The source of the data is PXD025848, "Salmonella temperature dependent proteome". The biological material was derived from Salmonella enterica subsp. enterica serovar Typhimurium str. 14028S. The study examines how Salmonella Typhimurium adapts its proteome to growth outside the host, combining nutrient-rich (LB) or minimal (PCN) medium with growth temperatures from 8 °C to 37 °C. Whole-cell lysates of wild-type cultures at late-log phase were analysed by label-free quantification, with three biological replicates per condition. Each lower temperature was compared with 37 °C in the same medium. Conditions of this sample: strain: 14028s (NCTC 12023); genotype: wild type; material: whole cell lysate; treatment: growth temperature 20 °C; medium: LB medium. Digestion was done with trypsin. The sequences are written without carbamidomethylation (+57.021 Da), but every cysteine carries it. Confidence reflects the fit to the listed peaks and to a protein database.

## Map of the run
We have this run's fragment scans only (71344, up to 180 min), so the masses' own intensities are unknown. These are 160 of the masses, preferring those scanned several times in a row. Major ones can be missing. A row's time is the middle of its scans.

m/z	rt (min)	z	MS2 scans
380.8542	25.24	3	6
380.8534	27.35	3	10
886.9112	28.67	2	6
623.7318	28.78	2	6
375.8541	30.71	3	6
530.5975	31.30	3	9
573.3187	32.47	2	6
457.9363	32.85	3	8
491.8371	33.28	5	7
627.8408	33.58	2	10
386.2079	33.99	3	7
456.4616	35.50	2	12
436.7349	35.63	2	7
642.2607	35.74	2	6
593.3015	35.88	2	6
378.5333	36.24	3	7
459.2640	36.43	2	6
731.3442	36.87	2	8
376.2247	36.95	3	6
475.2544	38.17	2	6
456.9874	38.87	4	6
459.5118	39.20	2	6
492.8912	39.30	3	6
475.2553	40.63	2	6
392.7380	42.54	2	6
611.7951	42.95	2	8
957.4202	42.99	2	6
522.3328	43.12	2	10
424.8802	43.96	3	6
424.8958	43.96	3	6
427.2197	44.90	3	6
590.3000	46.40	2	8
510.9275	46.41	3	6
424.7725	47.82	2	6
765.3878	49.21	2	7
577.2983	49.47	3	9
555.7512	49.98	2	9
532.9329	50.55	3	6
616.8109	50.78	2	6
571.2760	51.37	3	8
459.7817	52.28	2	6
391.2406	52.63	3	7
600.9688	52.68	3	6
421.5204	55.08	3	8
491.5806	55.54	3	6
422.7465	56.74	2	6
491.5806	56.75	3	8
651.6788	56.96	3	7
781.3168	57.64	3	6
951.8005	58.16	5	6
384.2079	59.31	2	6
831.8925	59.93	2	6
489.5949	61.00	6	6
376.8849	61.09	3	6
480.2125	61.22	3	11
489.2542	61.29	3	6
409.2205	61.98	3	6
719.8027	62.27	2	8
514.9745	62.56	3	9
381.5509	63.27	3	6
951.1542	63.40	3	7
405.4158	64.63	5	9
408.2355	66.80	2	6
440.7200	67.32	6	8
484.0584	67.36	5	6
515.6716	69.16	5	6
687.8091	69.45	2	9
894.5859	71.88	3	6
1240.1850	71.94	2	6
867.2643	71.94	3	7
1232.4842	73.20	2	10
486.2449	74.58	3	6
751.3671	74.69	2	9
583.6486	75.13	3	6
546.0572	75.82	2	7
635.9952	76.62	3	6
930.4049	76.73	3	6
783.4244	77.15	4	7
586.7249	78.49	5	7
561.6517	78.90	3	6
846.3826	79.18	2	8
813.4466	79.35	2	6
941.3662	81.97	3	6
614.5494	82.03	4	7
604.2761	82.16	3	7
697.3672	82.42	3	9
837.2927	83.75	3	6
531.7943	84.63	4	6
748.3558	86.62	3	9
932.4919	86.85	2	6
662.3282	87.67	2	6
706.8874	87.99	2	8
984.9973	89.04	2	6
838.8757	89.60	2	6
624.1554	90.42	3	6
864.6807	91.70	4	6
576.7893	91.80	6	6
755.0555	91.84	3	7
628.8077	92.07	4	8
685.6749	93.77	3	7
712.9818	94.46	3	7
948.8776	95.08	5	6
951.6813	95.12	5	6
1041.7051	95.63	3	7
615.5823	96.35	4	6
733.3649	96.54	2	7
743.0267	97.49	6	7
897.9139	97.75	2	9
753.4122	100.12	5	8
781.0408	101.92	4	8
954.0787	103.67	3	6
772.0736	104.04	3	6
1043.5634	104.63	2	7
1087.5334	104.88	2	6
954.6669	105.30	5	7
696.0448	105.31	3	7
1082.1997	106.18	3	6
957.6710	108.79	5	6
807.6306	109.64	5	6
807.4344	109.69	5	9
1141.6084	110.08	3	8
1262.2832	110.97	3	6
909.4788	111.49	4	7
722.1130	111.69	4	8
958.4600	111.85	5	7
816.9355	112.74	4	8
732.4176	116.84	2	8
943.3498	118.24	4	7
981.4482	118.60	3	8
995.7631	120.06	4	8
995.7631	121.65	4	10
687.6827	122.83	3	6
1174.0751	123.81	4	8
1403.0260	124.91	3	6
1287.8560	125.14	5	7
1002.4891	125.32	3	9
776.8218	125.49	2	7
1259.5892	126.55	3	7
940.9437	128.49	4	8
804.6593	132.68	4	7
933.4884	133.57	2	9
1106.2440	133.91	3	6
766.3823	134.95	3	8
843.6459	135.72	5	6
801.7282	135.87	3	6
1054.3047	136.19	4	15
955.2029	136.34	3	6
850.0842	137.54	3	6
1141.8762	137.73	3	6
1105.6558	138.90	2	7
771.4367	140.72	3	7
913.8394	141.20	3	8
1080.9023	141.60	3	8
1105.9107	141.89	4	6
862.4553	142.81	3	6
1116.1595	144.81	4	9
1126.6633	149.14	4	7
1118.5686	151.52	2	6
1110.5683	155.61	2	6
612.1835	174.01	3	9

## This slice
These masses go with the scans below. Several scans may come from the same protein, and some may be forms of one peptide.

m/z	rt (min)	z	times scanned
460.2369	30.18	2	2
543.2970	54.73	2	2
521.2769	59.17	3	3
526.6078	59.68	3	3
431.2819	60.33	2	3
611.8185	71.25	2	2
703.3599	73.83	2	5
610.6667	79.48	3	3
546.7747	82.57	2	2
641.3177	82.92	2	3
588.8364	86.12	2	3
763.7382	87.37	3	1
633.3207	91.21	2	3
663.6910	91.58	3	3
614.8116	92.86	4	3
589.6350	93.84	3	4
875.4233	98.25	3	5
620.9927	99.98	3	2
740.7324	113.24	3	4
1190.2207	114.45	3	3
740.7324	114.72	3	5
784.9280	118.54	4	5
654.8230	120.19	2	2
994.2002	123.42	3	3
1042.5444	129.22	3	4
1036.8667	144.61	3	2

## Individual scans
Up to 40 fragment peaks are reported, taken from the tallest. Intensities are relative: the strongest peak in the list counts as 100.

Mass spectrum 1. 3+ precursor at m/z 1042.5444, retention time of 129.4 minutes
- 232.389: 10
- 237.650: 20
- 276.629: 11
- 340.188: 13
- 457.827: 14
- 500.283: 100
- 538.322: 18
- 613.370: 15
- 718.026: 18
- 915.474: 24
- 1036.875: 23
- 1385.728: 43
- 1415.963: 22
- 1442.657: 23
Annotated peaks: 500.283 (y5) | 613.370 (y6 +I) | 1036.875 (precursor-NH3+++) | 340.188 (int(PLE)) | 538.322 (int(PLEVV))
What it could be:
  QAGTPLEVVWPKEGGIFWMDSLAIPANAK, 60%
Source protein: Spermidine/putrescine-binding periplasmic protein (potD, P0A2C7), if the peptide is right

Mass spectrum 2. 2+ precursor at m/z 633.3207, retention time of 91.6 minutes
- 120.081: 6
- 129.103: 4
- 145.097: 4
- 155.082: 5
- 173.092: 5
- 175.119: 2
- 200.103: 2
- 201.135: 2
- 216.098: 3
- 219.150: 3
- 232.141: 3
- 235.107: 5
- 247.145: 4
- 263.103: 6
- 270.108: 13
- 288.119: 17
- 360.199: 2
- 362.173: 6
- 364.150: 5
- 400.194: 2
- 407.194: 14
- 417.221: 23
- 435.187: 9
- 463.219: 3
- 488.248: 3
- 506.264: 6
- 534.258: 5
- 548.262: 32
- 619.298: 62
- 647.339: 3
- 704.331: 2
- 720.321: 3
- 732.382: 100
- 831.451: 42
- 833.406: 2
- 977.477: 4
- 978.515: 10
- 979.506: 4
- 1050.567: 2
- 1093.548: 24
Annotated peaks: 175.119 (y1 +R) | 232.141 (y2 +G) | 360.199 (y3 +Q) | 417.221 (y4 +G) | 548.262 (y5 +M) | 619.298 (y6 +A) | 732.382 (y7 +L) | 831.451 (y8 +V) | 978.515 (y9 +F) | 1093.548 (y10 +D) | 173.092 (b2 +AT) | 288.119 (b3 +D) | 435.187 (b4 +F) | 534.258 (b5 +V) | 647.339 (b6 +L) | 400.194 (y4-NH3) | 155.082 (b2-H2O) | 270.108 (b3-H2O) | 145.097 (a2) | 407.194 (a4) | 506.264 (a5) | 219.150 (int(FV-CO)) | 235.107 (int(DF-CO)) | 247.145 (int(FV)) | 263.103 (int(DF)) | 362.173 (int(DFV)) | 364.150 (int(TDF)) | 463.219 (int(TDFV)) | 120.081 (immonium F)
What it could be:
  ATDFVLAMGQGR, 99%
Source protein: Trigger factor (tig, P66932)

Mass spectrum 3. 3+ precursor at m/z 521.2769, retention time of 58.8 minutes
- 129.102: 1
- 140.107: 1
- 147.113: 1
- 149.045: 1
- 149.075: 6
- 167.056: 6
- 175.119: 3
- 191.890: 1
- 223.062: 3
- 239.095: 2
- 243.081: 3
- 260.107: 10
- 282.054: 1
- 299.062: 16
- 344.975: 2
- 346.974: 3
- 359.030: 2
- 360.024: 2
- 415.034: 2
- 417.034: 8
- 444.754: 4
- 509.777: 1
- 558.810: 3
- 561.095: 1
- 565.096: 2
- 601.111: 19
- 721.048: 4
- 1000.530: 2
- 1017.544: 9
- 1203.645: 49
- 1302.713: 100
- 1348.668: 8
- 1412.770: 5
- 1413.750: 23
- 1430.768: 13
Annotated peaks: 175.119 (y1 +R) | 444.754 (y8++) | 1017.544 (y9 +E) | 558.810 (y10++ +V) | 1203.645 (y11 +S) | 1302.713 (y12 +V) | 1430.768 (y13 +Q) | 260.107 (b2 +MQ) | 1412.770 (y13-H2O) | 1413.750 (y13-NH3) | 243.081 (b2-NH3)
What it could be:
  MQVSVETTQGLGRR, 99%
Source protein: Trigger factor (tig, P66932)

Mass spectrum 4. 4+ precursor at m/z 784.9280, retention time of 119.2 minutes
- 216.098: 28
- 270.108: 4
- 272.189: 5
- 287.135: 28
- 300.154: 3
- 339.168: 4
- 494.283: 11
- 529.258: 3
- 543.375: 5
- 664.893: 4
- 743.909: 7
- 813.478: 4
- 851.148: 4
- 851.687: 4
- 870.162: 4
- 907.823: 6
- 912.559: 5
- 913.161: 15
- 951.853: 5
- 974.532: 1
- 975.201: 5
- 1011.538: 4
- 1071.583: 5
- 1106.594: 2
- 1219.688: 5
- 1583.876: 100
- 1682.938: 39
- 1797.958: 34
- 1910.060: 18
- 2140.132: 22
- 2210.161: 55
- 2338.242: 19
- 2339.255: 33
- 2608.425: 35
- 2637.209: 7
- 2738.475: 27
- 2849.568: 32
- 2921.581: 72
Annotated peaks: 543.375 (y4) | 272.189 (y4++) | 494.283 (y8++) | 664.893 (y11++ +LID) | 743.909 (y13++ +SA) | 1583.876 (y14 +P) | 1682.938 (y15 +V) | 1797.958 (y16 +D) | 2140.132 (y19 +NDI) | 2339.255 (y21 +KA) | 1219.688 (y22++ +V) | 851.148 (y23+++ +L) | 2608.425 (y24 +G) | 870.162 (y24+++) | 913.161 (y25+++ +E) | 2921.581 (y27 +AI) | 974.532 (y27+++) | 216.098 (b2 +SQ) | 287.135 (b3 +A) | 529.258 (b5 +IE) | 270.108 (b3-NH3) | 300.154 (int(IEG))
What it could be:
  SQAIEGLVKANDIDVPSALIDSEIDVLRR, 99%
Source protein: Trigger factor (tig, P66932)

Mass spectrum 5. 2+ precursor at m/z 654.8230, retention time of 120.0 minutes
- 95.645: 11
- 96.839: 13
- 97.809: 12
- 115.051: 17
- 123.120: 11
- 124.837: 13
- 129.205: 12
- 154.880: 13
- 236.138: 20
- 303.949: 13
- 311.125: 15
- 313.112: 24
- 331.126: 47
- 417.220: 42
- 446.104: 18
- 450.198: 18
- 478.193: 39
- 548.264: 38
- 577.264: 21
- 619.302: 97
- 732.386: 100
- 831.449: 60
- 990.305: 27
Against scan 2, this peptide measures about 43.00 Da heavier. Shared peaks include that scan's y4, y5, y6, y7 and y8. Moved by the same mass: scan 2's b3 to 331.126, b4 to 478.193, b5 to 577.264.
Annotated peaks: 417.220 (y4) | 548.264 (y5 +M) | 619.302 (y6 +A) | 732.386 (y7 +L) | 831.449 (y8 +V) | 115.051 (b1 +[Carbamyl]-A) | 331.126 (b3 +TD) | 478.193 (b4 +F) | 577.264 (b5 +V) | 313.112 (b3-H2O) | 450.198 (a4)
What it could be:
  [Carbamyl]-ATDFVLAMGQGR, 90%
Source protein: Trigger factor (tig, P66932)

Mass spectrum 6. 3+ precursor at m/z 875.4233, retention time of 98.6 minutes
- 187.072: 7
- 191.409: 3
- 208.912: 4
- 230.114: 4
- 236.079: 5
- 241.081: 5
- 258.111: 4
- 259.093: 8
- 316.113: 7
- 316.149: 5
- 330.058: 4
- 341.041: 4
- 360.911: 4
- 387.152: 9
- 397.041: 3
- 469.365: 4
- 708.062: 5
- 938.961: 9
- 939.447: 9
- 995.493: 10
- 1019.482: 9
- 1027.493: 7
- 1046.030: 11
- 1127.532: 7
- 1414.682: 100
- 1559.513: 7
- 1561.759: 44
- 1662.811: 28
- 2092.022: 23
Annotated peaks: 1414.682 (y12) | 1561.759 (y13 +F) | 1662.811 (y14 +T) | 938.961 (y16++ +DV) | 995.493 (y17++ +I) | 1046.030 (y18++ +T) | 258.111 (b3 +AGE) | 387.152 (b4 +E) | 230.114 (a3) | 187.072 (int(GE)) | 241.081 (int(EE-H2O)) | 259.093 (int(EE)) | 316.113 (int(GEE)) | 316.149 (int(DVT))
What it could be:
  AGEEFTIDVTFPEEYHAENLKGK, 90%
Source protein: Trigger factor (tig, P66932)

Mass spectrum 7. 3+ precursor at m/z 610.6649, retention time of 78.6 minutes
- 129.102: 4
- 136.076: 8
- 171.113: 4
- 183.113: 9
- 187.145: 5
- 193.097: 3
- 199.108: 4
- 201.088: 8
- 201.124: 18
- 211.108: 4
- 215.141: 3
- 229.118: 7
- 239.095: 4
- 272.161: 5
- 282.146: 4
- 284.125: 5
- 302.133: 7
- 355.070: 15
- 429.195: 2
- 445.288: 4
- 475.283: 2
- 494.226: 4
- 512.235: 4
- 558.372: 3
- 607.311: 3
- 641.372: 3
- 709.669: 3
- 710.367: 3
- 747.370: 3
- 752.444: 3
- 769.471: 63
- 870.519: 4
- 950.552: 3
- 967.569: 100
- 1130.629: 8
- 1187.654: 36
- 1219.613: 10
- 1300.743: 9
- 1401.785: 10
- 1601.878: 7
Annotated peaks: 445.288 (y4) | 558.372 (y5 +L) | 769.471 (y7 +PN) | 870.519 (y8 +T) | 967.569 (y9 +P) | 1130.629 (y10 +Y) | 1187.654 (y11 +G) | 1300.743 (y12 +I) | 1401.785 (y13 +T) | 1601.878 (y15 +AE) | 229.118 (b2 +EV) | 429.195 (b4 +AE) | 129.102 (y1-H2O) | 752.444 (y7-NH3) | 950.552 (y9-NH3) | 475.283 (y9-H2O++) | 211.108 (b2-H2O) | 282.146 (b3-H2O) | 512.235 (b5-H2O) | 201.124 (a2) | 272.161 (a3) | 171.113 (int(VA)) | 187.145 (int(TI-CO)) | 199.108 (int(PT)) | 201.088 (int(AE)) | 215.141 (int(TI)) | 284.125 (int(AET-H2O)) | 302.133 (int(AET)) | 136.076 (immonium Y)
What it could be:
  EVAETIGYPTPNLAARK, 99%
Source protein: Spermidine/putrescine-binding periplasmic protein (potD, P0A2C7)

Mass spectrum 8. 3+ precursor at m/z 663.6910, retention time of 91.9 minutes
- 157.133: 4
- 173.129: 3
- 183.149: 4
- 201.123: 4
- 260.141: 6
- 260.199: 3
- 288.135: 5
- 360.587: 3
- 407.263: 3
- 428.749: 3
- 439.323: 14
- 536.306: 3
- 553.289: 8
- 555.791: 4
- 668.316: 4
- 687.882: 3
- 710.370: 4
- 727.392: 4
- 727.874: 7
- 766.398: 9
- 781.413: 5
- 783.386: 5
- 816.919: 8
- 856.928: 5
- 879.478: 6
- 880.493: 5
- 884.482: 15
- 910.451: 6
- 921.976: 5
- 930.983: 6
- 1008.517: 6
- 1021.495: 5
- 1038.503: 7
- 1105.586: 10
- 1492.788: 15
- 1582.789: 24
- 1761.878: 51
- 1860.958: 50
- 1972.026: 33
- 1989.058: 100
Annotated peaks: 260.199 (y2 +IK) | 407.263 (y3 +F) | 536.306 (y4 +E) | 766.398 (y6 +TE) | 879.478 (y7 +L) | 1008.517 (y8 +E) | 1105.586 (y9 +P) | 553.289 (y9++) | 816.919 (y13++) | 1761.878 (y14 +E) | 1860.958 (y15 +V) | 930.983 (y15++) | 884.482 (b7) | 555.791 (b9++ +PE) | 1582.789 (b13) | 921.976 (b15++ +FI) | 260.141 (y4-NH3++) | 783.386 (b13-NH3++) | 856.928 (b14-NH3++) | 1989.058 (precursor)
What it could be:
  KVEERELPELTEEFIK, 99%
Source protein: Trigger factor (tig, P66932)

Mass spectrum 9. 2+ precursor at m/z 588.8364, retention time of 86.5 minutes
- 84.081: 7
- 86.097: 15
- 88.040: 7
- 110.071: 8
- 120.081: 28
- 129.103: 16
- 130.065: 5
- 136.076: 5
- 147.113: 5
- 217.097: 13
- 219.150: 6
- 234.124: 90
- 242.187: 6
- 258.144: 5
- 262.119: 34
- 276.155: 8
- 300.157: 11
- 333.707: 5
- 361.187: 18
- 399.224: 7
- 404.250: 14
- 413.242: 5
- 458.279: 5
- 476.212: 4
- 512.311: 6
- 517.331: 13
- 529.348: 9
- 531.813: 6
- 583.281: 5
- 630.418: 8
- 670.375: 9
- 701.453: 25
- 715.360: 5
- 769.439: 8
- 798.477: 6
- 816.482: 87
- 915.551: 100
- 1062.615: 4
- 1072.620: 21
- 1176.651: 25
Annotated peaks: 147.113 (y1 +K) | 276.155 (y2 +E) | 404.250 (y3 +K) | 517.331 (y4 +I) | 630.418 (y5 +I) | 701.453 (y6 +A) | 816.482 (y7 +D) | 915.551 (y8 +V) | 458.279 (y8++) | 1062.615 (y9 +F) | 531.813 (y9++) | 262.119 (b2 +NF) | 361.187 (b3 +V) | 476.212 (b4 +D) | 129.103 (y1-H2O) | 258.144 (y2-H2O) | 798.477 (y7-H2O) | 234.124 (a2) | 242.187 (int(IK)) | 300.157 (int(DAI)) | 399.224 (int(VDAI)) | 413.242 (int(DAII)) | 84.081 (immonium K-NH3) | 86.097 (immonium L/I) | 88.040 (immonium D) | 120.081 (immonium F)
What it could be:
  NFVDAIIKEK, 99%
Source protein: Trigger factor (tig, P66932)

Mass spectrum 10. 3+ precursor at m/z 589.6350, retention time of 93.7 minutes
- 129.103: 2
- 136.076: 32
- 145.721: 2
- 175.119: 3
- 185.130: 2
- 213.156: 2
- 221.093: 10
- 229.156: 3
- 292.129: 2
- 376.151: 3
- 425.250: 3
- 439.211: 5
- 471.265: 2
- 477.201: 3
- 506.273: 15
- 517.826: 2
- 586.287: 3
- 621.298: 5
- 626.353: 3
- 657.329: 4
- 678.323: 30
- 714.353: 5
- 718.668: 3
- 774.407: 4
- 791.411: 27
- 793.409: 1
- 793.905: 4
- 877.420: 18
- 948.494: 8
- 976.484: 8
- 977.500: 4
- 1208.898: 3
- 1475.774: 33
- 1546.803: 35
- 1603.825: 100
Annotated peaks: 175.119 (y1 +R) | 506.273 (y4 +LMS) | 621.298 (y5 +D) | 678.323 (y6 +G) | 791.411 (y7 +L) | 1475.774 (y13) | 1546.803 (y14 +A) | 1603.825 (y15 +G) | 221.093 (b2 +YG) | 292.129 (b3 +A) | 877.420 (b8) | 439.211 (b8++) | 976.484 (b9 +V) | 793.409 (y15-H2O++) | 793.905 (y15-NH3++) | 948.494 (a9) | 471.265 (int(SVRQ)) | 136.076 (immonium Y)
What it could be:
  YGASVRQDVLGDLMSR, 99%
Source protein: Trigger factor (tig, P66932)

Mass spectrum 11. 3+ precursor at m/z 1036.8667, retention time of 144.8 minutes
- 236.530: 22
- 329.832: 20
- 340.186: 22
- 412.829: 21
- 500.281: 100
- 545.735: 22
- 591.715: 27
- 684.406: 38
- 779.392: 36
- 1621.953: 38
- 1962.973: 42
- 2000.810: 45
Annotated peaks: 500.281 (y5) | 684.406 (y7 +AI) | 779.392 (b8) | 340.186 (int(PLE))
What it could be:
  [Gln->pyro-Glu]-QAGTPLEVVWPKEGGIFWMDSLAIPANAK, 60%
Source protein: Spermidine/putrescine-binding periplasmic protein (potD, P0A2C7), if the peptide is right

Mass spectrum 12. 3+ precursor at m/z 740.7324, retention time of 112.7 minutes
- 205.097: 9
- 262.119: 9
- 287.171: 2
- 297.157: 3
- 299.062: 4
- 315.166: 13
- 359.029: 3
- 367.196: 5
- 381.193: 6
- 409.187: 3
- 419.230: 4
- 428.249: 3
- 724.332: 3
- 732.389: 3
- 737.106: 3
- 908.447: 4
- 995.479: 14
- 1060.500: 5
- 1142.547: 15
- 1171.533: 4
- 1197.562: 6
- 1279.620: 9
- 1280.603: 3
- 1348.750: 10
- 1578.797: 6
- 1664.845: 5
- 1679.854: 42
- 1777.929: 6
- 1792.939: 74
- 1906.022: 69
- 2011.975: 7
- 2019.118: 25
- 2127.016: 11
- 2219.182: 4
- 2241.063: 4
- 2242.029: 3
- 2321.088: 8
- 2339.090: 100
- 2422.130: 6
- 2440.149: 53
Annotated peaks: 1348.750 (y11) | 732.389 (y12++ +D) | 1578.797 (y13 +D) | 1679.854 (y14 +T) | 1792.939 (y15 +L) | 1906.022 (y16 +L) | 2019.118 (y17 +L) | 315.166 (b3 +NSL) | 428.249 (b4 +L) | 297.157 (b3-H2O) | 287.171 (a3)
What it could be:
  NSLLLTDDAREVFQMALRK, 90%
Source protein: Spermidine/putrescine-binding periplasmic protein (potD, P0A2C7)
Further peaks fit a co-eluting peptide: GFGFITPDDGSKDVFVHFSAIQNDGYK (4+), giving 205.097 (b2) | 262.119 (b3) | 367.196 (y3) | 409.187 (b4) | 908.447 (y8) | 995.479 (y9) | 1142.547 (y10) | 2011.975 (y18) | 2127.016 (y19) | 2242.029 (y20) | 2339.090 (y21) | 2440.149 (y22)

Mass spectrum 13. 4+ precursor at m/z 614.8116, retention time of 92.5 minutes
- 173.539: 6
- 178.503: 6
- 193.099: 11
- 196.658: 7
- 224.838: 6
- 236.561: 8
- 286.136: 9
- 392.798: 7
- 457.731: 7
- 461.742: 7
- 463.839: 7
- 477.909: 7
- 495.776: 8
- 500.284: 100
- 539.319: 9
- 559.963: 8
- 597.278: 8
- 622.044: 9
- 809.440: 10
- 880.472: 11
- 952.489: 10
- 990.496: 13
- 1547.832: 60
Annotated peaks: 809.440 (y6) | 880.472 (y7 +A) | 1547.832 (y13)
What it could be:
  LGYSGNTTDPKEIEAAYEELKK, 60%
Source protein: Spermidine/putrescine-binding periplasmic protein (potD, P0A2C7), if the peptide is right

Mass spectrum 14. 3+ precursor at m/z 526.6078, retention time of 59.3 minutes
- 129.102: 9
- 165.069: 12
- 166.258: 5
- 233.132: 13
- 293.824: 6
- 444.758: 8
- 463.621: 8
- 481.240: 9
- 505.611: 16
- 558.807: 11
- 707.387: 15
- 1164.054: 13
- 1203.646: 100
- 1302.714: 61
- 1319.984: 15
Compared with scan 3, the neutral mass is about 15.99 Da heavier. The peaks in common include scan 3's y8++, y10++, y11 and y12.
Annotated peaks: 444.758 (y8++) | 558.807 (y10++ +VE) | 1203.646 (y11 +S) | 1302.714 (y12 +V) | 707.387 (y13-NH3++)
What it could be:
  M[Oxidation]QVSVETTQGLGRR, 90%
Source protein: Trigger factor (tig, P66932)

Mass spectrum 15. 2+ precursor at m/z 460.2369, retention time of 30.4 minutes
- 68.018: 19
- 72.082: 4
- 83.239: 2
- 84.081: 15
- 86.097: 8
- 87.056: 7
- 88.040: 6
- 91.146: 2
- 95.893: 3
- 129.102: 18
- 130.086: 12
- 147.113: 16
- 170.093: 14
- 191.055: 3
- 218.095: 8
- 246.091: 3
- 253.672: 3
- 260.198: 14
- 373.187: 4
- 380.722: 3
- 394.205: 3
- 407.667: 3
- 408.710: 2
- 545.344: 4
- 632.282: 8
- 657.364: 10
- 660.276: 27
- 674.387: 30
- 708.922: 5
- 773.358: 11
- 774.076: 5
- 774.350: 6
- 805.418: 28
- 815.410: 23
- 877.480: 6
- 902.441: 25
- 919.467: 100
Annotated peaks: 147.113 (y1 +K) | 260.198 (y2 +L) | 545.344 (y4 +RE) | 674.387 (y5 +E) | 805.418 (y6 +M) | 246.091 (b2 +NM) | 660.276 (b5 +ERE) | 773.358 (b6 +L) | 129.102 (y1-H2O) | 130.086 (y1-NH3) | 657.364 (y5-NH3) | 394.205 (y6-H2O++) | 87.056 (a1) | 218.095 (a2) | 632.282 (a5) | 919.467 (precursor) | 84.081 (immonium K-NH3) | 86.097 (immonium L/I)
What it could be:
  NMERELK, 99%
Source protein: Trigger factor (tig, P66932)

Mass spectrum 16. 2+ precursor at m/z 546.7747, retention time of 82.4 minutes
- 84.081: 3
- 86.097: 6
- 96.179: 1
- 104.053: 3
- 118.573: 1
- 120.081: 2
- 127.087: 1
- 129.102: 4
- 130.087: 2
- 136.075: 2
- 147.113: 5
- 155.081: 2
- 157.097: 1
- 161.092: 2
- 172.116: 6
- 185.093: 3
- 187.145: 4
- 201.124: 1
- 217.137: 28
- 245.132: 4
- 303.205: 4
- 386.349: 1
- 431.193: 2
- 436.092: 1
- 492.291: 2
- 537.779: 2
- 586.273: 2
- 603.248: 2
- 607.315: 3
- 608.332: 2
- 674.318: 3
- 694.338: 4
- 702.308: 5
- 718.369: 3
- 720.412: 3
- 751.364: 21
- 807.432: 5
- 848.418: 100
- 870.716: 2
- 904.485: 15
Annotated peaks: 147.113 (y1 +K) | 303.205 (y3 +GV) | 694.338 (y6 +FED) | 751.364 (y7 +G) | 848.418 (y8 +P) | 245.132 (b2 +MI) | 129.102 (y1-H2O) | 130.087 (y1-NH3) | 217.137 (a2) | 127.087 (int(PG-CO)) | 155.081 (int(PG)) | 157.097 (int(GV)) | 431.193 (int(PGFE)) | 84.081 (immonium K-NH3) | 86.097 (immonium L/I) | 104.053 (immonium M) | 120.081 (immonium F)
What it could be:
  MIPGFEDGVK, 99%
Source protein: Trigger factor (tig, P66932)

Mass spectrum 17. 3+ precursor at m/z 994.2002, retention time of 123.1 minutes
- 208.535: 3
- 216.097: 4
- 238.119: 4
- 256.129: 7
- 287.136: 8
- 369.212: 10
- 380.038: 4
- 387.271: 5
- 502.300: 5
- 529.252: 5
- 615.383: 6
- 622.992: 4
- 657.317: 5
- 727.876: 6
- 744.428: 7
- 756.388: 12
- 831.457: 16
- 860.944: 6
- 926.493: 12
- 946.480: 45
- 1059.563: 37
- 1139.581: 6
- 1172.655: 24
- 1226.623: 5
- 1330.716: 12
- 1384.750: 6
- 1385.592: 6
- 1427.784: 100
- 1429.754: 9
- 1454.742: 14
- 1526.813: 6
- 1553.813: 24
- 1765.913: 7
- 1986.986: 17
Against scan 4, this peptide measures about 156.10 Da lighter. The peaks in common include that scan's b2, b3 and b5. Moved by the same mass: that scan's y4 to 387.271 (y3 here), y14 to 1427.784 (y13 here), y15 to 1526.813 (y14 here).
Annotated peaks: 387.271 (y3 +VLR) | 502.300 (y4 +D) | 615.383 (y5 +I) | 744.428 (y6 +E) | 831.457 (y7 +S) | 946.480 (y8 +D) | 1059.563 (y9 +I) | 1172.655 (y10 +L) | 1330.716 (y12 +SA) | 1427.784 (y13 +P) | 1526.813 (y14 +V) | 216.097 (b2 +SQ) | 287.136 (b3 +A) | 529.252 (b5 +IE) | 1226.623 (b12) | 1454.742 (b14 +ID) | 727.876 (b14++) | 1553.813 (b15 +V) | 926.493 (y17-H2O++) | 860.944 (b17-NH3++) | 238.119 (int(PSA-H2O)) | 256.129 (int(PSA)) | 369.212 (int(PSAL))
What it could be:
  SQAIEGLVKANDIDVPSALIDSEIDVLR, 99%
Source protein: Trigger factor (tig, P66932)

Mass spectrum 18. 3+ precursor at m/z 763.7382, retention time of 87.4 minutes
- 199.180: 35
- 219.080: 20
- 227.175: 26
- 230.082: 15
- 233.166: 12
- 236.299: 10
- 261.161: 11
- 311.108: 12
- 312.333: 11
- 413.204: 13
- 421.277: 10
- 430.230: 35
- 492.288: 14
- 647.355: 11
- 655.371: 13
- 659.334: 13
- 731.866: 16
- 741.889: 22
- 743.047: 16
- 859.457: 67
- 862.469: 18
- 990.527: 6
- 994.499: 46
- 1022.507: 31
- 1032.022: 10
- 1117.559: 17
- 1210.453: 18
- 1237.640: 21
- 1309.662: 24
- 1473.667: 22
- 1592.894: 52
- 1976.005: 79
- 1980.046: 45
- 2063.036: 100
Annotated peaks: 859.457 (y8) | 430.230 (y8++) | 1022.507 (y9 +Y) | 1976.005 (y18) | 2063.036 (y19 +S) | 1032.022 (y19++) | 227.175 (b2 +LL) | 199.180 (a2) | 413.204 (int(SPEV))
What it could be:
  LLSPEVANDKSLYPDAQTISK, 60%
Source protein: Spermidine/putrescine-binding periplasmic protein (potD, P0A2C7), if the peptide is right

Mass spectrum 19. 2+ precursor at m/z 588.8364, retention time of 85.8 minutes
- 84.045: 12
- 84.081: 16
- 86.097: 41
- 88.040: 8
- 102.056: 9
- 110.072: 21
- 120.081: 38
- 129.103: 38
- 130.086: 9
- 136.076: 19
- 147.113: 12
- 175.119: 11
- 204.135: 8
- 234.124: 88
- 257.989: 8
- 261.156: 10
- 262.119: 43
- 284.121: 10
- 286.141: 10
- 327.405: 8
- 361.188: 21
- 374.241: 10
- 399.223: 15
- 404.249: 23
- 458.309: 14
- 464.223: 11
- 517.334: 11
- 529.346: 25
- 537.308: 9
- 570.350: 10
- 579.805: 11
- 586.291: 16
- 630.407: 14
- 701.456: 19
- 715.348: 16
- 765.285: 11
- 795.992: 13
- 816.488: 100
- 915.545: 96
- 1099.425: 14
The same precursor as scan 9. The peaks in common include scan 9's b3, y1, y3, y4, y5, y6, y7 and y8.
Annotated peaks: 147.113 (y1 +K) | 404.249 (y3 +KE) | 517.334 (y4 +I) | 630.407 (y5 +I) | 701.456 (y6 +A) | 816.488 (y7 +D) | 915.545 (y8 +V) | 262.119 (b2 +NF) | 361.188 (b3 +V) | 129.103 (y1-H2O) | 130.086 (y1-NH3) | 234.124 (a2) | 286.141 (int(VDA)) | 399.223 (int(VDAI)) | 84.045 (immonium E-H2O) | 84.081 (immonium K-NH3) | 86.097 (immonium L/I) | 88.040 (immonium D) | 102.056 (immonium E) | 120.081 (immonium F)
What it could be:
  NFVDAIIKEK, 99%
Source protein: Trigger factor (tig, P66932)

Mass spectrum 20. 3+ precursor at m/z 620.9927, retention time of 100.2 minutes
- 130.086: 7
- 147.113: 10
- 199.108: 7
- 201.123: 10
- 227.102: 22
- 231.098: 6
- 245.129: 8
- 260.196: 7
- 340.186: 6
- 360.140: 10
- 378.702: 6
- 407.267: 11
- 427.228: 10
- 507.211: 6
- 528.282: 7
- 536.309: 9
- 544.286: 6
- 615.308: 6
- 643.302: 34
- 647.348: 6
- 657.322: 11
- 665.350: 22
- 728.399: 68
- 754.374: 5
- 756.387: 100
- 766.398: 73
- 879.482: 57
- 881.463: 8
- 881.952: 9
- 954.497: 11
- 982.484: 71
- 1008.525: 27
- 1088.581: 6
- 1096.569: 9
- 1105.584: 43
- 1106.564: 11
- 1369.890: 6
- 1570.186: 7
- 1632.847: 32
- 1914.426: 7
Compared with scan 8, this peptide measures about 128.09 Da lighter. Shared peaks include scan 8's y2, y3, y4, y6, y7, y8 and y9. Moved by the same mass: that scan's b7 to 756.387 (b6 here).
Annotated peaks: 147.113 (y1 +K) | 260.196 (y2 +I) | 407.267 (y3 +F) | 536.309 (y4 +E) | 665.350 (y5 +E) | 766.398 (y6 +T) | 879.482 (y7 +L) | 1008.525 (y8 +E) | 1105.584 (y9 +P) | 1632.847 (y13) | 881.463 (y14++ +E) | 643.302 (b5) | 756.387 (b6 +L) | 378.702 (b6++) | 427.228 (b7++ +P) | 982.484 (b8 +E) | 130.086 (y1-NH3) | 647.348 (y5-H2O) | 544.286 (y9-H2O++) | 201.123 (a2) | 728.399 (a6) | 615.308 (precursor-NH3+++) | 199.108 (int(PE-CO)) | 227.102 (int(PE)) | 231.098 (int(TE)) | 340.186 (int(ELP)) | 360.140 (int(TEE)) | 507.211 (int(TEEF))
What it could be:
  VEERELPELTEEFIK, 99%
Source protein: Trigger factor (tig, P66932)

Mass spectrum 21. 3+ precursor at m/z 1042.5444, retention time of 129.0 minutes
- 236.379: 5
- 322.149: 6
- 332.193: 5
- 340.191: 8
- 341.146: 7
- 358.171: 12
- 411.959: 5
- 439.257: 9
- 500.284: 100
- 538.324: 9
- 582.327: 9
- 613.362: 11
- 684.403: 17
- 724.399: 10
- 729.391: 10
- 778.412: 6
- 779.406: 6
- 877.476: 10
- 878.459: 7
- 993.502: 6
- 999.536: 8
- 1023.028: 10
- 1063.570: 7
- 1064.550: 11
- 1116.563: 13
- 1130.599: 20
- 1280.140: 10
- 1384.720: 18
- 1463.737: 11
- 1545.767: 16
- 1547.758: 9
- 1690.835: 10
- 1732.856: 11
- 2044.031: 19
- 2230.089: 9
Annotated peaks: 332.193 (y3 +NAK) | 500.284 (y5 +PA) | 613.362 (y6 +I) | 684.403 (y7 +A) | 999.536 (y10 +DSL) | 1130.599 (y11 +M) | 1463.737 (y13 +FW) | 1690.835 (y16 +GGI) | 1023.028 (y19++ +PKE) | 1384.720 (y25++) | 358.171 (b4) | 341.146 (b4-NH3) | 778.412 (b8-H2O) | 779.406 (b8-NH3) | 877.476 (b9-H2O) | 878.459 (b9-NH3) | 1063.570 (b10-H2O) | 1064.550 (b10-NH3) | 439.257 (int(PLEV)) | 538.324 (int(PLEVV)) | 582.327 (int(PKEGGI)) | 724.399 (int(PLEVVW))
What it could be:
  QAGTPLEVVWPKEGGIFWMDSLAIPANAK, 90%
Source protein: Spermidine/putrescine-binding periplasmic protein (potD, P0A2C7)

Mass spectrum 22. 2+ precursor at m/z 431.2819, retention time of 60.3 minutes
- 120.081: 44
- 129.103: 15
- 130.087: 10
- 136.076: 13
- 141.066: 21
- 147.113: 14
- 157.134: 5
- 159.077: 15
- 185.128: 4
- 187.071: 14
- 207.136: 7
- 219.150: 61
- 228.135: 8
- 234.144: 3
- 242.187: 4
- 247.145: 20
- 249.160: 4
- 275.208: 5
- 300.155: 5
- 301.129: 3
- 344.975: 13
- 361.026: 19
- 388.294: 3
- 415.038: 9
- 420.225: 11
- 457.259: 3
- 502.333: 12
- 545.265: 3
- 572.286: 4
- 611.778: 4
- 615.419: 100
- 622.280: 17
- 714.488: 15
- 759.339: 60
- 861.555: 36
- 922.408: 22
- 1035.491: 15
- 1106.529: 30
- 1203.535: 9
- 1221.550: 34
Annotated peaks: 147.113 (y1 +K) | 275.208 (y2 +K) | 388.294 (y3 +L) | 502.333 (y4 +N) | 615.419 (y5 +I) | 714.488 (y6 +V) | 247.145 (b2 +FV) | 129.103 (y1-H2O) | 130.087 (y1-NH3) | 219.150 (a2) | 861.555 (precursor) | 228.135 (int(IN)) | 242.187 (int(LK)) | 120.081 (immonium F)
What it could be:
  FVINLKK, 99%
Source protein: Trigger factor (tig, P66932)

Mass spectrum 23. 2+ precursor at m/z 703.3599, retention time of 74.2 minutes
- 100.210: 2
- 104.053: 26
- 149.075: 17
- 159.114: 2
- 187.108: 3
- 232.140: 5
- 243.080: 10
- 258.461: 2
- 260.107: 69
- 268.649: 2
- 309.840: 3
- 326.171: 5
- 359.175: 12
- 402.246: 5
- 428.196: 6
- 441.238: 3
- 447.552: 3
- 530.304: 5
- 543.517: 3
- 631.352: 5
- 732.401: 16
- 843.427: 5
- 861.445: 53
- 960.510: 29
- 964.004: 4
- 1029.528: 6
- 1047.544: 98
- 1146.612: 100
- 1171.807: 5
Compared with scan 3, the neutral mass is about 156.10 Da lighter. The peaks in common include that scan's b2. Moved by the same mass: scan 3's y9 to 861.445 (y8 here), y11 to 1047.544 (y10 here), y12 to 1146.612 (y11 here).
Annotated peaks: 232.140 (y2 +GR) | 402.246 (y4 +GL) | 530.304 (y5 +Q) | 631.352 (y6 +T) | 732.401 (y7 +T) | 861.445 (y8 +E) | 960.510 (y9 +V) | 1047.544 (y10 +S) | 1146.612 (y11 +V) | 260.107 (b2 +MQ) | 359.175 (b3 +V) | 843.427 (y8-H2O) | 1029.528 (y10-H2O) | 243.080 (b2-NH3) | 428.196 (b4-H2O) | 159.114 (int(VS-CO)) | 187.108 (int(VS)) | 104.053 (immonium M)
What it could be:
  MQVSVETTQGLGR, 99%
Source protein: Trigger factor (tig, P66932)

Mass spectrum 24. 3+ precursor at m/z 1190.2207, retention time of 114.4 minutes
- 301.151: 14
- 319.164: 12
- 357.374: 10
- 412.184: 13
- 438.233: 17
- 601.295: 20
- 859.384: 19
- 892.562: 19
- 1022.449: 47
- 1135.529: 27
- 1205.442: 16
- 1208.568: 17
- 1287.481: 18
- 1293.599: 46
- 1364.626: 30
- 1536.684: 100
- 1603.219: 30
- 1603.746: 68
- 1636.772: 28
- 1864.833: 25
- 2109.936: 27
Annotated peaks: 438.233 (y3 +YQK) | 601.295 (y4 +Y) | 301.151 (y4++) | 859.384 (y6 +EE) | 1022.449 (y7 +Y) | 1135.529 (y8 +I) | 1293.599 (y10 +SA) | 1364.626 (y11 +A) | 1536.684 (y13 +GD) | 1864.833 (y16 +NDV) | 1603.219 (y28++) | 1208.568 (b23-H2O++) | 412.184 (int(PDAQ))
What it could be:
  SLYPDAQTISKGEWQNDVGDASAIYEEYYQK, 90%
Source protein: Spermidine/putrescine-binding periplasmic protein (potD, P0A2C7)

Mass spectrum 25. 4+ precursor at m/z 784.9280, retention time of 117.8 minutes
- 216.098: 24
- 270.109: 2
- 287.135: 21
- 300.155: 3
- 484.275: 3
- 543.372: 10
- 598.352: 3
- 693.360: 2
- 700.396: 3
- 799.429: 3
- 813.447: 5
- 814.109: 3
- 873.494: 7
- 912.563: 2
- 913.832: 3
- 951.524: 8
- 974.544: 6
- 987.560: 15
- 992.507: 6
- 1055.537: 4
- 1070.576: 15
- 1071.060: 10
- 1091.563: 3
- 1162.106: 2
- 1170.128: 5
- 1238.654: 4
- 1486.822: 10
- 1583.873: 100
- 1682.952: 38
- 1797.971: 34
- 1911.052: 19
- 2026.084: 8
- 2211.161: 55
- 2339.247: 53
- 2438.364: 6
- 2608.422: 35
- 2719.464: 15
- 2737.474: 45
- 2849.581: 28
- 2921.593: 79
Same precursor as scan 4. Recurring here: scan 4's y4, y14, y15, y16, y21, y24, y27 and y27+++.
Annotated peaks: 543.372 (y4) | 987.560 (y8) | 700.396 (y12++) | 1486.822 (y13 +S) | 1583.873 (y14 +P) | 1682.952 (y15 +V) | 1797.971 (y16 +D) | 1911.052 (y17 +I) | 2026.084 (y18 +D) | 1070.576 (y19++ +N) | 2211.161 (y20 +A) | 2339.247 (y21 +K) | 1170.128 (y21++) | 813.447 (y22+++ +V) | 2608.422 (y24 +GL) | 2737.474 (y25 +E) | 2921.593 (y27 +AI) | 974.544 (y27+++) | 216.098 (b2 +SQ) | 287.135 (b3 +A) | 2719.464 (y25-H2O) | 270.109 (b3-NH3) | 300.155 (int(IEG))
What it could be:
  SQAIEGLVKANDIDVPSALIDSEIDVLRR, 99%
Source protein: Trigger factor (tig, P66932)

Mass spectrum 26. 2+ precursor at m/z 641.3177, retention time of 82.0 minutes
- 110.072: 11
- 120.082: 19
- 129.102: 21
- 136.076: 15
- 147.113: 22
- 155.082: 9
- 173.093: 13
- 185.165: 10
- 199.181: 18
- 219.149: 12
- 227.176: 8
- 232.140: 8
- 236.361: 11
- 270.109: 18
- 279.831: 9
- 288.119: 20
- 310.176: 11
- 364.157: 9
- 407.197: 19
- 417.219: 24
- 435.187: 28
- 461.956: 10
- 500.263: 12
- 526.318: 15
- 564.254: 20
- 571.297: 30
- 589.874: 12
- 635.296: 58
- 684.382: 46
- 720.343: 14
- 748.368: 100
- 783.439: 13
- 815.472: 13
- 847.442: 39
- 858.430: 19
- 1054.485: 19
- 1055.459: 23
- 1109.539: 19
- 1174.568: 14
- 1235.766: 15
Relative to scan 2, this peptide measures about 15.99 Da heavier. Shared peaks include that scan's b2, b3, b4, y2 and y4. Moved by the same mass: that scan's y5 to 564.254, y6 to 635.296, y7 to 748.368, y8 to 847.442, y10 to 1109.539.
Annotated peaks: 232.140 (y2 +GR) | 417.219 (y4 +GQ) | 564.254 (y5 +M[Oxidation]) | 635.296 (y6 +A) | 748.368 (y7 +L) | 847.442 (y8 +V) | 1109.539 (y10 +DF) | 173.093 (b2 +AT) | 288.119 (b3 +D) | 435.187 (b4 +F) | 571.297 (y6-CH4SO) | 684.382 (y7-CH4SO) | 155.082 (b2-H2O) | 270.109 (b3-H2O) | 858.430 (b9-CH4SO) | 120.082 (immonium F)
What it could be:
  ATDFVLAM[Oxidation]GQGR, 99%
Source protein: Trigger factor (tig, P66932)

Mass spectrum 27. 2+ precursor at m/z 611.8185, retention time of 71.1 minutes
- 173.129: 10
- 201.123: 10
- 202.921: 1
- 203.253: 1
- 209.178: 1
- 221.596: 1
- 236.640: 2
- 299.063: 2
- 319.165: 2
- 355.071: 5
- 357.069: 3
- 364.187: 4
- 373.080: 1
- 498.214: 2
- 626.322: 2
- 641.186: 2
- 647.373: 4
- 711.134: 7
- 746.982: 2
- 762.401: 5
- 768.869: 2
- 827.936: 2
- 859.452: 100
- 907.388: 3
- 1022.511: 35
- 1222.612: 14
Annotated peaks: 647.373 (y6) | 762.401 (y7 +D) | 859.452 (y8 +P) | 1022.511 (y9 +Y) | 201.123 (b2 +SL) | 364.187 (b3 +Y) | 173.129 (a2)
What it could be:
  SLYPDAQTISK, 90%
Source protein: Spermidine/putrescine-binding periplasmic protein (potD, P0A2C7)

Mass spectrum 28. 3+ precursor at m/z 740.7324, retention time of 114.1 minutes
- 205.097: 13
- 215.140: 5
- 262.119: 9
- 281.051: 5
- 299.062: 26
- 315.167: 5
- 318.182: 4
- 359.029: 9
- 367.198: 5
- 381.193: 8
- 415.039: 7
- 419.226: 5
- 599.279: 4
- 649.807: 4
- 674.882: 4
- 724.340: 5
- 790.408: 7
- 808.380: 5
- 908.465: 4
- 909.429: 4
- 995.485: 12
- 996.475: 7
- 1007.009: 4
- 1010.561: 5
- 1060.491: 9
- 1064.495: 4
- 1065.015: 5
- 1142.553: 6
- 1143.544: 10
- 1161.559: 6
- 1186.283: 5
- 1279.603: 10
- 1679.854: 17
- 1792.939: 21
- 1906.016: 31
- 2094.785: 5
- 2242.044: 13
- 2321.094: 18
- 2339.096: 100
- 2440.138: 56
Same precursor as scan 12. Recurring here: that scan's b3, y14, y15 and y16.
Annotated peaks: 674.882 (y11++) | 1679.854 (y14 +TDD) | 1792.939 (y15 +L) | 1906.016 (y16 +L) | 315.167 (b3 +NSL)
What it could be:
  NSLLLTDDAREVFQMALRK, 60%
Source protein: Spermidine/putrescine-binding periplasmic protein (potD, P0A2C7), if the peptide is right
Further peaks fit a co-eluting peptide: GFGFITPDDGSKDVFVHFSAIQNDGYK (4+), giving 205.097 (b2) | 262.119 (b3) | 367.198 (y3) | 995.485 (y9) | 1142.553 (y10) | 1279.603 (y11) | 2242.044 (y20) | 2339.096 (y21) | 2440.138 (y22)

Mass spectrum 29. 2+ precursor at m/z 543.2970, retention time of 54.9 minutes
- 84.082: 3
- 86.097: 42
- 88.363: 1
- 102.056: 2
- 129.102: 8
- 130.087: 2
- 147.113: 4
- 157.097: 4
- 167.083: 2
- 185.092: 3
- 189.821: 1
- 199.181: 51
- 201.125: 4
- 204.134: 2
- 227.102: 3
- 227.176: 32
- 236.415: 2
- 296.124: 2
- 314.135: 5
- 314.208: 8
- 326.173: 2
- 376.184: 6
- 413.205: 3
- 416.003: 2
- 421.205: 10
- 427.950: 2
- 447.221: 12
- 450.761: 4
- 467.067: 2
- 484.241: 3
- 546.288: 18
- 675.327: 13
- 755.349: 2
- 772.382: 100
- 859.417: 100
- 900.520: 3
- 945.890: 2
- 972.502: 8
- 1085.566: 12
Annotated peaks: 147.113 (y1 +K) | 376.184 (y3 +ND) | 447.221 (y4 +A) | 546.288 (y5 +V) | 675.327 (y6 +E) | 772.382 (y7 +P) | 859.417 (y8 +S) | 972.502 (y9 +L) | 227.176 (b2 +LL) | 314.208 (b3 +S) | 129.102 (y1-H2O) | 130.087 (y1-NH3) | 421.205 (y8-H2O++) | 199.181 (a2) | 157.097 (int(SP-CO)) | 167.083 (int(SP-H2O)) | 185.092 (int(SP)) | 201.125 (int(LS)) | 227.102 (int(PE)) | 296.124 (int(SPE-H2O)) | 314.135 (int(SPE)) | 326.173 (int(PEV)) | 413.205 (int(SPEV)) | 84.082 (immonium K-NH3) | 86.097 (immonium L/I) | 102.056 (immonium E)
What it could be:
  LLSPEVANDK, 99%
Source protein: Spermidine/putrescine-binding periplasmic protein (potD, P0A2C7)

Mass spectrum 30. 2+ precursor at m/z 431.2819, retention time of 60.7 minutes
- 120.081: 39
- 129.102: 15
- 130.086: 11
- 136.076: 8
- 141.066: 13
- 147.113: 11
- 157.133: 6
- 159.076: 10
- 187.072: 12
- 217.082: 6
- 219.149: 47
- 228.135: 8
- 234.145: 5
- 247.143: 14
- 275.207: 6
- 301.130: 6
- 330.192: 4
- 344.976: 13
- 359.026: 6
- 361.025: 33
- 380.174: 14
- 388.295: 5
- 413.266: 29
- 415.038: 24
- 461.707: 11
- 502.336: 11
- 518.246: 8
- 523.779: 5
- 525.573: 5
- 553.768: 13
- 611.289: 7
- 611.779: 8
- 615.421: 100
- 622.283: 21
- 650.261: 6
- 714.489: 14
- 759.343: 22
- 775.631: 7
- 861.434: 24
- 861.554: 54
The same precursor as scan 22 and at about the same time. Shared peaks include that scan's b2, y1, y2, y3, y4, y5 and y6.
Annotated peaks: 147.113 (y1 +K) | 275.207 (y2 +K) | 388.295 (y3 +L) | 502.336 (y4 +N) | 615.421 (y5 +I) | 714.489 (y6 +V) | 247.143 (b2 +FV) | 129.102 (y1-H2O) | 130.086 (y1-NH3) | 219.149 (a2) | 861.554 (precursor) | 120.081 (immonium F)
What it could be:
  FVINLKK, 99%
Source protein: Trigger factor (tig, P66932)

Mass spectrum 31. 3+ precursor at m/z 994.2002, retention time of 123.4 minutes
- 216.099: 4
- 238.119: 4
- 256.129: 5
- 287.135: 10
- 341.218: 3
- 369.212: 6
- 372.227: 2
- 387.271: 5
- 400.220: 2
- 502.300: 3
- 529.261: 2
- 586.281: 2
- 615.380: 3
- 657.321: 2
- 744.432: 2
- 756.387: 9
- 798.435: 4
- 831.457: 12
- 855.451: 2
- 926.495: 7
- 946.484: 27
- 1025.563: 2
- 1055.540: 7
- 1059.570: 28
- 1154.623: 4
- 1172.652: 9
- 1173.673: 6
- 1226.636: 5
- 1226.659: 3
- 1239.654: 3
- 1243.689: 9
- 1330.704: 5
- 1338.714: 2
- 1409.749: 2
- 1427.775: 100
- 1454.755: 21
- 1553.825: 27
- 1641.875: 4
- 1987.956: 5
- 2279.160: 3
The same precursor as scan 17 and at about the same time. Recurring here: that scan's y5, y6, y7, y8, y9, y10, y12 and y13.
Annotated peaks: 387.271 (y3 +VLR) | 502.300 (y4 +D) | 615.380 (y5 +I) | 744.432 (y6 +E) | 831.457 (y7 +S) | 946.484 (y8 +D) | 1059.570 (y9 +I) | 1172.652 (y10 +L) | 1243.689 (y11 +A) | 1330.704 (y12 +S) | 1427.775 (y13 +P) | 1641.875 (y15 +DV) | 1226.659 (y23++) | 216.099 (b2 +SQ) | 287.135 (b3 +A) | 400.220 (b4 +I) | 529.261 (b5 +E) | 586.281 (b6 +G) | 798.435 (b8 +LV) | 1226.636 (b12) | 1454.755 (b14 +ID) | 1553.825 (b15 +V) | 1409.749 (y13-H2O) | 926.495 (y17-H2O++) | 1338.714 (y25-H2O++) | 238.119 (int(PSA-H2O)) | 256.129 (int(PSA)) | 369.212 (int(PSAL))
What it could be:
  SQAIEGLVKANDIDVPSALIDSEIDVLR, 99%
Source protein: Trigger factor (tig, P66932)

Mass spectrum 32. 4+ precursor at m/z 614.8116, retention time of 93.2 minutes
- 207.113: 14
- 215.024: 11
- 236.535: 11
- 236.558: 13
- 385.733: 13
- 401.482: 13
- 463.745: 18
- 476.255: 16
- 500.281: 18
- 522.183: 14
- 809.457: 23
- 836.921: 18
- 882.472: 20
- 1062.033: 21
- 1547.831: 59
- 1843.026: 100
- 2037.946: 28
Annotated peaks: 476.255 (y8++) | 1547.831 (y13) | 882.472 (y15++ +TD) | 1062.033 (y19++)
What it could be:
  LGYSGNTTDPKEIEAAYEELKK, 60%
Source protein: Spermidine/putrescine-binding periplasmic protein (potD, P0A2C7), if the peptide is right

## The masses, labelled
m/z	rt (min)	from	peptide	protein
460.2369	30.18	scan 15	NMERELK	tig
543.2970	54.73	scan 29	LLSPEVANDK	potD
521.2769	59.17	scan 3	MQVSVETTQGLGRR	tig
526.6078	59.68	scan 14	M[Oxidation]QVSVETTQGLGRR	tig
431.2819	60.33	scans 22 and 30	FVINLKK	tig
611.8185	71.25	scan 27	SLYPDAQTISK	potD
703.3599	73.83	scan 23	MQVSVETTQGLGR	tig
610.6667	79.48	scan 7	EVAETIGYPTPNLAARK	potD
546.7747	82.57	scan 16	MIPGFEDGVK	tig
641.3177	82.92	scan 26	ATDFVLAM[Oxidation]GQGR	tig
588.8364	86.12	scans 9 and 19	NFVDAIIKEK	tig
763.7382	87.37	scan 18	LLSPEVANDKSLYPDAQTISK (uncertain)	potD, if the peptide is right
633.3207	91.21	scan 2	ATDFVLAMGQGR	tig
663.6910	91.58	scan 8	KVEERELPELTEEFIK	tig
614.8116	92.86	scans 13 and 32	LGYSGNTTDPKEIEAAYEELKK (uncertain)	potD, if the peptide is right
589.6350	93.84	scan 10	YGASVRQDVLGDLMSR	tig
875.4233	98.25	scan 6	AGEEFTIDVTFPEEYHAENLKGK	tig
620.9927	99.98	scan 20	VEERELPELTEEFIK	tig
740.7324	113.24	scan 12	NSLLLTDDAREVFQMALRK	potD
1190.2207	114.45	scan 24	SLYPDAQTISKGEWQNDVGDASAIYEEYYQK	potD
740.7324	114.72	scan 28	NSLLLTDDAREVFQMALRK (uncertain)	potD, if the peptide is right
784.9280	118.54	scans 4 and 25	SQAIEGLVKANDIDVPSALIDSEIDVLRR	tig
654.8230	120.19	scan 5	[Carbamyl]-ATDFVLAMGQGR	tig
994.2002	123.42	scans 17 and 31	SQAIEGLVKANDIDVPSALIDSEIDVLR	tig
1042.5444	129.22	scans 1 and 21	QAGTPLEVVWPKEGGIFWMDSLAIPANAK	potD
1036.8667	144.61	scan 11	[Gln->pyro-Glu]-QAGTPLEVVWPKEGGIFWMDSLAIPANAK (uncertain)	potD, if the peptide is right

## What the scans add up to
- Scans 2, 3, 4, 5, 6, 8, 9, 10, 14, 15, 16, 17, 19, 20, 22, 23, 25, 26, 30 and 31: 13 peptides of Trigger factor (tig, P66932). These scans cover residues 1-14, 58-83, 182-203, 207-229, 233-254, 273-279 and 288-316 of its 432 residues.
- Scans 7, 12, 21, 24, 27 and 29: 6 peptides of Spermidine/putrescine-binding periplasmic protein (potD, P0A2C7). These scans cover residues 161-179, 238-266 and 286-343 of its 348 residues. Scans 1, 11, 13, 18, 28 and 32 may belong here too.